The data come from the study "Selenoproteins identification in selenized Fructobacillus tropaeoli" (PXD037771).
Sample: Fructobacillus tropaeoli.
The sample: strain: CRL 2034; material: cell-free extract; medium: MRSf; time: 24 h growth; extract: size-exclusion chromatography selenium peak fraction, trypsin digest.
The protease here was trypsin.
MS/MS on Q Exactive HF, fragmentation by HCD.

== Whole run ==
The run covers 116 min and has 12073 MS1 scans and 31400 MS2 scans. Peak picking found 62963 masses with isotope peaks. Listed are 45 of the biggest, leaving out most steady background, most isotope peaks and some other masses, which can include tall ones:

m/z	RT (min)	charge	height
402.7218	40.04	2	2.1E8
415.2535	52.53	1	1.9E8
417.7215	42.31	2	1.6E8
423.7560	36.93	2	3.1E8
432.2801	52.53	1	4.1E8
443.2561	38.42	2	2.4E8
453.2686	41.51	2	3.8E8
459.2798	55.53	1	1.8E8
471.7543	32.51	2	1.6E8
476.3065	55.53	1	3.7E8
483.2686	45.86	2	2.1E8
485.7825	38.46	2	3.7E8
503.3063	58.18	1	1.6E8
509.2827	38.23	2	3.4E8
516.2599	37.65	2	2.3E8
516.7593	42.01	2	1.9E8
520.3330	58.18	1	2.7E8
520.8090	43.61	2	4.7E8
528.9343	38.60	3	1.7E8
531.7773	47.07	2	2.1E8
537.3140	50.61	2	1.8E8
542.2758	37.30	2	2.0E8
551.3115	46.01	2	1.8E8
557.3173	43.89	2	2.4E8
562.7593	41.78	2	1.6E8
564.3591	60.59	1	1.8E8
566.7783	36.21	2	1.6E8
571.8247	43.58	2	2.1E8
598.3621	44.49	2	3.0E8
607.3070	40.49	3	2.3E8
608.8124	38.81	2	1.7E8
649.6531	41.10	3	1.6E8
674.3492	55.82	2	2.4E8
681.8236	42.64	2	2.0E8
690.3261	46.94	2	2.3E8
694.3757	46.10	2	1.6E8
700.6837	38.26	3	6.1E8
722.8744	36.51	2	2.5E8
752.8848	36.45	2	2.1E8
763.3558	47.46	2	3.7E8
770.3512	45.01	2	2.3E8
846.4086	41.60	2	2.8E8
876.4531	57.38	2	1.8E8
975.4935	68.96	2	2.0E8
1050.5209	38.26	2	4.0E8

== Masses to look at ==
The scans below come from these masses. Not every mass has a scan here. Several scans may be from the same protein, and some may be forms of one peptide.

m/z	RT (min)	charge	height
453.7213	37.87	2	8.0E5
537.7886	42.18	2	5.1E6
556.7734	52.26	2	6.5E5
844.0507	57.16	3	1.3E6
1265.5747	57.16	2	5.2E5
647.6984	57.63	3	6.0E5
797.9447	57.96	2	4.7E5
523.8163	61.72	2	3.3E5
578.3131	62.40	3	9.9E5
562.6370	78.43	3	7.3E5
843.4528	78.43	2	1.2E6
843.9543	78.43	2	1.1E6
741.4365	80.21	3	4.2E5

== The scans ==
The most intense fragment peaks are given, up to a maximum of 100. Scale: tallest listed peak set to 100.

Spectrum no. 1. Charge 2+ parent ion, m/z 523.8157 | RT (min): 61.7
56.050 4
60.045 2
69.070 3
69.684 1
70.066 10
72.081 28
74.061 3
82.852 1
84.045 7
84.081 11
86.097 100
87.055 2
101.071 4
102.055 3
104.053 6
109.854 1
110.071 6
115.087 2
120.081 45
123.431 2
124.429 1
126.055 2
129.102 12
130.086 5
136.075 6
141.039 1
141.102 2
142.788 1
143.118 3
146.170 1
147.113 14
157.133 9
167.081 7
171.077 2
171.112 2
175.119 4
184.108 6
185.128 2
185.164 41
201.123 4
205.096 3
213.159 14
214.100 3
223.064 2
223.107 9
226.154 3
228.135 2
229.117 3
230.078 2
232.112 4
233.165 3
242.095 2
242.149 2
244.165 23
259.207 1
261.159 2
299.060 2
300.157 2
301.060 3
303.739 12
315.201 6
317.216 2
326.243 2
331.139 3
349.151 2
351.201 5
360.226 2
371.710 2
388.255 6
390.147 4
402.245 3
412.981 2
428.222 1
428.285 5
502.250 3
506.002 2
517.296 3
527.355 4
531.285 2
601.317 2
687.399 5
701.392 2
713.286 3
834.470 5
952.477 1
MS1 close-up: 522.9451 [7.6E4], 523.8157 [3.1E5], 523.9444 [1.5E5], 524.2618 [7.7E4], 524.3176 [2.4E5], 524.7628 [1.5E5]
Marked peaks: 147.11 = y1 +K, 317.22 = y3 +GL, 388.26 = y4 +A, 517.30 = y5 +E, 687.40 = y7 +GL, 834.47 = y8 +F, 213.16 = b2 +LV, 360.23 = b3 +F, 129.10 = y1-H2O, 130.09 = y1-NH3, 185.16 = a2, 143.12 = int GL-CO, 171.11 = int GL, 205.10 = int FG, 242.15 = int AGL, 300.16 = int GLE, 72.08 = immonium V, 84.05 = immonium E-H2O, 84.08 = immonium K-NH3, 86.10 = immonium L/I, 102.06 = immonium E, 120.08 = immonium F
Proposed peptides:
1. LVFGLEAGLK (confidence 99%)
Protein: Homoserine dehydrogenase (FTRO_0021040, A0A3F3H1L4)

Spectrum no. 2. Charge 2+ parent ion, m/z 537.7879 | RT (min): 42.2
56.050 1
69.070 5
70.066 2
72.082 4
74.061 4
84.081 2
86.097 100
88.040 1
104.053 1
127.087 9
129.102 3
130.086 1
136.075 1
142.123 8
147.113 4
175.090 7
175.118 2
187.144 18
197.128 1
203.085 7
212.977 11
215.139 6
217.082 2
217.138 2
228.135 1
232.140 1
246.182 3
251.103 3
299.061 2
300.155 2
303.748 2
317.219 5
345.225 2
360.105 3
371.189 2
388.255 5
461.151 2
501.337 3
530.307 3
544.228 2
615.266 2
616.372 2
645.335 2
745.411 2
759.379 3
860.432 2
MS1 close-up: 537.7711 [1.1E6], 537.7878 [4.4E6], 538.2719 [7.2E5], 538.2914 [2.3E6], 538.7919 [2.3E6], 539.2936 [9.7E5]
Marked peaks: 147.11 = y1 +K, 246.18 = y2 +V, 317.22 = y3 +A, 388.26 = y4 +A, 501.34 = y5 +I, 616.37 = y6 +D, 745.41 = y7 +E, 860.43 = y8 +D, 215.14 = b2 +IT, 129.10 = y1-H2O, 130.09 = y1-NH3, 197.13 = b2-H2O, 187.14 = a2, 217.08 = int TD, 300.16 = int DIA, 360.11 = int DED, 461.15 = int TDED, 72.08 = immonium V, 74.06 = immonium T, 84.08 = immonium K-NH3, 86.10 = immonium L/I, 88.04 = immonium D
Proposed peptides:
1. ITDEDIAAVK (confidence 99%)
Protein: Homoserine dehydrogenase (FTRO_0021040, A0A3F3H1L4)

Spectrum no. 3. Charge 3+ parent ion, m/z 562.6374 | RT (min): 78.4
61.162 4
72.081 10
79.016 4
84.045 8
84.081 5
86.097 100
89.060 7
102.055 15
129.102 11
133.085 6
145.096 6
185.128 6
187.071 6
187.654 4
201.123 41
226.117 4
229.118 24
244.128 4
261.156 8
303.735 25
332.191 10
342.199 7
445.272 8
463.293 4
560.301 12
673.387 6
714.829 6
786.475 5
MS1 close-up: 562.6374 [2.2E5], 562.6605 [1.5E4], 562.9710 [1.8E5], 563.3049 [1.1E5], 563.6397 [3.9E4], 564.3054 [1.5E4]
Marked peaks: 261.16 = y2 +NK, 332.19 = y3 +A, 445.27 = y4 +L, 560.30 = y5 +D, 673.39 = y6 +L, 786.48 = y7 +L, 229.12 = b2 +DL, 342.20 = b3 +I, 129.10 = y1-H2O, 244.13 = y2-NH3, 201.12 = a2, 185.13 = int IA, 187.07 = int GE, 84.05 = immonium E-H2O, 84.08 = immonium K-NH3, 86.10 = immonium L/I, 102.06 = immonium E
Proposed peptides:
1. DLIATAGEELLDLANK (confidence 99%)
Protein: Homoserine dehydrogenase (FTRO_0021040, A0A3F3H1L4)

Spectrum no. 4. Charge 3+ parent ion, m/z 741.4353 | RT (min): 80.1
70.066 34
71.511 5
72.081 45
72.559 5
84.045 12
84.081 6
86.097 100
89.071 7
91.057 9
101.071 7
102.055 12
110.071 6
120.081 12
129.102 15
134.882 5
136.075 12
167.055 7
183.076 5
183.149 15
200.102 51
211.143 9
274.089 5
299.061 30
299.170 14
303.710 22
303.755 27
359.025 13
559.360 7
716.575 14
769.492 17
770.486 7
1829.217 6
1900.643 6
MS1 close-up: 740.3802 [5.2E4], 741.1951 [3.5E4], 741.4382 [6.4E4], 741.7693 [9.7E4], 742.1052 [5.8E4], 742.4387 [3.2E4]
Marked peaks: 559.36 = y5, 769.49 = y7 +PI, 200.10 = b2 +AQ, 299.17 = b3 +V, 183.08 = b2-NH3, 183.15 = int PL-CO, 211.14 = int PL, 70.07 = immonium P, 72.08 = immonium V, 84.05 = immonium E-H2O, 86.10 = immonium L/I, 101.07 = immonium Q, 102.06 = immonium E, 136.08 = immonium Y
Proposed peptides:
1. AQVPLLYEAAVAGGIPIIGTLR (confidence 60%)
Protein: Homoserine dehydrogenase (FTRO_0021040, A0A3F3H1L4), if the peptide is right

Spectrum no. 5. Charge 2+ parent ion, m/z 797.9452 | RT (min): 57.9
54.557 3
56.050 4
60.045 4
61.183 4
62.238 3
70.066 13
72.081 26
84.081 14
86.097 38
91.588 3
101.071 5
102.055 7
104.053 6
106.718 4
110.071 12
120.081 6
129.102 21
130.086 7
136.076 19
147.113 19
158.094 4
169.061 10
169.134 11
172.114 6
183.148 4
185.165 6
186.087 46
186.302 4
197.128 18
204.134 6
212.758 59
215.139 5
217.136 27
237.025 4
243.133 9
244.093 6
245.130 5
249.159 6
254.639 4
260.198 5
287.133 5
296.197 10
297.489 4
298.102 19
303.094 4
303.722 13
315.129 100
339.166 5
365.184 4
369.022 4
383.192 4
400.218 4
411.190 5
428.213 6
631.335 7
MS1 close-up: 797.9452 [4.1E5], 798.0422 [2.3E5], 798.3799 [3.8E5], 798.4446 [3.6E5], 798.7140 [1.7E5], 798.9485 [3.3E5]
Marked peaks: 147.11 = y1 +K, 631.34 = y5, 186.09 = b2 +AN, 315.13 = b3 +E, 428.21 = b4 +I, 129.10 = y1-H2O, 130.09 = y1-NH3, 169.06 = b2-NH3, 298.10 = b3-NH3, 411.19 = b4-NH3, 158.09 = a2, 287.13 = a3, 400.22 = a4, 169.13 = int PV-CO, 197.13 = int PV, 215.14 = int EI-CO, 243.13 = int EI, 244.09 = int NE, 296.20 = int PVV, 70.07 = immonium P, 72.08 = immonium V, 84.08 = immonium K-NH3, 86.10 = immonium L/I, 101.07 = immonium Q, 102.06 = immonium E
Proposed peptides:
1. ANEIPVVIQLQNEK (confidence 90%)
Protein: Bacterial Pleckstrin homology domain-containing protein (FTRO_0012860, A0A3F3HC67)

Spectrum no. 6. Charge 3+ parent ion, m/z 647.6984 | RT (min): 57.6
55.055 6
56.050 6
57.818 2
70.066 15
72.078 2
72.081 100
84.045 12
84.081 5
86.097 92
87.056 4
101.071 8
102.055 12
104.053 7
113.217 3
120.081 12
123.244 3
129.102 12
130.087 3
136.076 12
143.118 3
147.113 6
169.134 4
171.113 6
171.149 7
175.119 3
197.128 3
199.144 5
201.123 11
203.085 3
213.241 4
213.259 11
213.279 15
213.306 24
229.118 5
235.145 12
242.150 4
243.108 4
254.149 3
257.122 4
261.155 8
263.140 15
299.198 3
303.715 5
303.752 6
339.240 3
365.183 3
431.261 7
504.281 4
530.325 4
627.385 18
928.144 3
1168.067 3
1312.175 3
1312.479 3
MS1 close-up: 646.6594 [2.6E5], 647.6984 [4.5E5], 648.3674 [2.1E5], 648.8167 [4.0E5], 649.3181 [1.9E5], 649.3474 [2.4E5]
Marked peaks: 147.11 = y1 +K, 261.16 = y2 +N, 431.26 = y4 +GL, 530.33 = y5 +V, 627.39 = y6 +P, 263.14 = b2 +VY, 504.28 = b4 +IQ, 129.10 = y1-H2O, 130.09 = y1-NH3, 235.15 = a2, 143.12 = int GL-CO, 169.13 = int PV-CO, 171.11 = int GL, 171.15 = int VV-CO, 197.13 = int PV, 199.14 = int VV, 201.12 = int VE-CO, 229.12 = int VE, 242.15 = int IQ, 243.11 = int QN, 254.15 = int PVG, 257.12 = int QQ, 70.07 = immonium P, 72.08 = immonium V, 84.05 = immonium E-H2O, 84.08 = immonium K-NH3, 86.10 = immonium L/I, 87.06 = immonium N, 101.07 = immonium Q, 102.06 = immonium E, 136.08 = immonium Y
Proposed peptides:
1. VYIQQNQLVVEPVGLNK (confidence 90%)
Protein: Bacterial Pleckstrin homology domain-containing protein (FTRO_0012860, A0A3F3HC67)

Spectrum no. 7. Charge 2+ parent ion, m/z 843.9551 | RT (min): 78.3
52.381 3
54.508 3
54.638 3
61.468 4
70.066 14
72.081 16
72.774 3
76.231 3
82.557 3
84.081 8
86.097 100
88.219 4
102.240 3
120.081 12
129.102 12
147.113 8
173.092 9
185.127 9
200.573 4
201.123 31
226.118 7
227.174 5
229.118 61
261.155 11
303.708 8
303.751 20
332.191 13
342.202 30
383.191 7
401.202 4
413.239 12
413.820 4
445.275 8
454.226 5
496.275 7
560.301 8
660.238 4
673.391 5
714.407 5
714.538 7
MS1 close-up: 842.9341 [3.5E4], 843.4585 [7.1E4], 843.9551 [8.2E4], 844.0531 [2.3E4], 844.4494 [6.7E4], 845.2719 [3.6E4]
Marked peaks: 147.11 = y1 +K, 261.16 = y2 +N, 332.19 = y3 +A, 445.28 = y4 +L, 560.30 = y5 +D, 673.39 = y6 +L, 229.12 = b2 +DL, 342.20 = b3 +I, 413.24 = b4 +A, 129.10 = y1-H2O, 496.28 = b5-H2O, 201.12 = a2, 173.09 = int AT, 185.13 = int IA, 227.17 = int LI, 84.08 = immonium K-NH3, 86.10 = immonium L/I
Proposed peptides:
1. DLIATAGEELLDLANK selected as M+1 (confidence 99%)
Protein: Homoserine dehydrogenase (FTRO_0021040, A0A3F3H1L4)

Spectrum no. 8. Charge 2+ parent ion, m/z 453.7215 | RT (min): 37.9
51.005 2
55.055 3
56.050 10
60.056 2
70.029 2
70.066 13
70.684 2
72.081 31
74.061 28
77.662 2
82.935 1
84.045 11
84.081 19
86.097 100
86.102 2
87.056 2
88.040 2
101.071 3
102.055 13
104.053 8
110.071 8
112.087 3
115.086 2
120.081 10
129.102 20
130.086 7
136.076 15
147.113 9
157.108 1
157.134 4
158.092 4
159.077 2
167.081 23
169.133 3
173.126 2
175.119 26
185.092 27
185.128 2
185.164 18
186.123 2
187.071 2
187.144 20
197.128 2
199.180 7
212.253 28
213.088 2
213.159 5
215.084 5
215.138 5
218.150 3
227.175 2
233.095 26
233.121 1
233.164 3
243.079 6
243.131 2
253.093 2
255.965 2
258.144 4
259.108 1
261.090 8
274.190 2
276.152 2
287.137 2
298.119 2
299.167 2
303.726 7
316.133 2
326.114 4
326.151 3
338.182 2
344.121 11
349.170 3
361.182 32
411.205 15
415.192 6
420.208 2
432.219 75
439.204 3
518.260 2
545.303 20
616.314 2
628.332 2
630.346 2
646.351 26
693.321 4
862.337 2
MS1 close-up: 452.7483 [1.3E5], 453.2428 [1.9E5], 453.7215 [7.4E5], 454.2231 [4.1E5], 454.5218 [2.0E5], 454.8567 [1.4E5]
Marked peaks: 175.12 = y1 +R, 361.18 = y3 +GE, 432.22 = y4 +A, 545.30 = y5 +L, 646.35 = y6 +T, 261.09 = b2 +EM, 157.11 = y1-H2O, 158.09 = y1-NH3, 287.14 = y2-NH3, 415.19 = y4-NH3, 243.08 = b2-H2O, 102.06 = a1, 233.10 = a2, 157.13 = int LA-CO, 159.08 = int GE-CO, 185.13 = int LA, 187.07 = int GE, 187.14 = int TL-CO, 197.13 = int TL-H2O, 215.14 = int TL, 74.06 = immonium T, 84.05 = immonium E-H2O, 86.10 = immonium L/I, 104.05 = immonium M, 112.09 = immonium R-NH3
Proposed peptides:
1. EMTLAGER (confidence 90%)
Protein: Homoserine dehydrogenase (FTRO_0021040, A0A3F3H1L4)

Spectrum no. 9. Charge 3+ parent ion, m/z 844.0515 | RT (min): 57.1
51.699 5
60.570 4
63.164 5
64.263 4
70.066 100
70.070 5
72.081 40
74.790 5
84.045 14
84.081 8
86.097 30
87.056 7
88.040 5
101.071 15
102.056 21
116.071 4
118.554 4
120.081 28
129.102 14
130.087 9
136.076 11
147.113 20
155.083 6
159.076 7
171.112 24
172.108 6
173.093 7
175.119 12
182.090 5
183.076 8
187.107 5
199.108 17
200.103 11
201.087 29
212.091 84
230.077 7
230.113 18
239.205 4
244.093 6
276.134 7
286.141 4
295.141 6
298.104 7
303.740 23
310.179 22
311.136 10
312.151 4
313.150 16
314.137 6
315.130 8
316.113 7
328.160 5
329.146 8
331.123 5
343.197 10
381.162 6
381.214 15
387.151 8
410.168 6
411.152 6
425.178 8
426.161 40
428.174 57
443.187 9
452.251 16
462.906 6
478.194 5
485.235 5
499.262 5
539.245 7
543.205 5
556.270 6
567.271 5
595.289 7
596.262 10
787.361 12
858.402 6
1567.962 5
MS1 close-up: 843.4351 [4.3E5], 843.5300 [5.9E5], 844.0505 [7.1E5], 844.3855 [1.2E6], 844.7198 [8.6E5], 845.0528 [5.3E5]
Marked peaks: 147.11 = y1 +K, 310.18 = y2 +Y, 381.21 = y3 +A, 452.25 = y4 +A, 567.27 = y5 +D, 787.36 = y7 +GY, 858.40 = y8 +A, 200.10 = b2 +QA, 328.16 = b3 +Q, 443.19 = b4 +D, 556.27 = b5 +L, 129.10 = y1-H2O, 130.09 = y1-NH3, 182.09 = b2-H2O, 183.08 = b2-NH3, 311.14 = b3-NH3, 425.18 = b4-H2O, 426.16 = b4-NH3, 539.25 = b5-NH3, 595.29 = b6-H2O, 596.26 = b6-NH3, 101.07 = a1, 172.11 = a2, 171.11 = int LG, 173.09 = int AE-CO, 199.11 = int PT, 201.09 = int AE, 230.08 = int ND, 244.09 = int QD, 276.13 = int GFA, 286.14 = int DLG, 295.14 = int PTN-H2O, 298.10 = int EAD-H2O, 313.15 = int PTN, 314.14 = int DPT, 315.13 = int AQD, 316.11 = int EAD, 329.15 = int NDV, 331.12 = int TND, 387.15 = int AEAD, 70.07 = immonium P, 72.08 = immonium V, 84.05 = immonium E-H2O, 84.08 = immonium K-NH3, 86.10 = immonium L/I, 87.06 = immonium N, 88.04 = immonium D, 102.06 = immonium E, 120.08 = immonium F, 136.08 = immonium Y
Proposed peptides:
1. QAQDLGFAEADPTNDVAGYDAAYK (confidence 90%)
Protein: Homoserine dehydrogenase (FTRO_0021040, A0A3F3H1L4)

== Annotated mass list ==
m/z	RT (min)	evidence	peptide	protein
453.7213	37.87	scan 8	EMTLAGER	Homoserine dehydrogenase (A0A3F3H1L4)
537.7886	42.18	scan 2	ITDEDIAAVK	Homoserine dehydrogenase (A0A3F3H1L4)
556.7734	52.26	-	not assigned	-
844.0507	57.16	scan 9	QAQDLGFAEADPTNDVAGYDAAYK	Homoserine dehydrogenase (A0A3F3H1L4)
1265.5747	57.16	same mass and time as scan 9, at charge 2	QAQDLGFAEADPTNDVAGYDAAYK	Homoserine dehydrogenase (A0A3F3H1L4)
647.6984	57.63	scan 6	VYIQQNQLVVEPVGLNK	Bacterial Pleckstrin homology domain-containing protein (A0A3F3HC67)
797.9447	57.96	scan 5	ANEIPVVIQLQNEK	Bacterial Pleckstrin homology domain-containing protein (A0A3F3HC67)
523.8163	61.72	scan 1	LVFGLEAGLK	Homoserine dehydrogenase (A0A3F3H1L4)
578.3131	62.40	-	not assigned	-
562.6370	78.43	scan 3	DLIATAGEELLDLANK	Homoserine dehydrogenase (A0A3F3H1L4)
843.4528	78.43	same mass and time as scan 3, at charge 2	DLIATAGEELLDLANK	Homoserine dehydrogenase (A0A3F3H1L4)
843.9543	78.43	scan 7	DLIATAGEELLDLANK selected as M+1	Homoserine dehydrogenase (A0A3F3H1L4)
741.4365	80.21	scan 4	AQVPLLYEAAVAGGIPIIGTLR (uncertain)	Homoserine dehydrogenase (A0A3F3H1L4), if the peptide is right

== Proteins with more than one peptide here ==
- Scans 1, 2, 3, 7, 8 and 9: 5 peptides of Homoserine dehydrogenase (FTRO_0021040, A0A3F3H1L4). These scans cover residues 105-120, 181-204, 211-220, 230-239 and 332-339 of its 416 residues. Scan 4 may belong here too.
- Scans 5 and 6: 2 peptides of Bacterial Pleckstrin homology domain-containing protein (FTRO_0012860, A0A3F3HC67). These scans cover residues 5-21 and 80-93 of its 115 residues.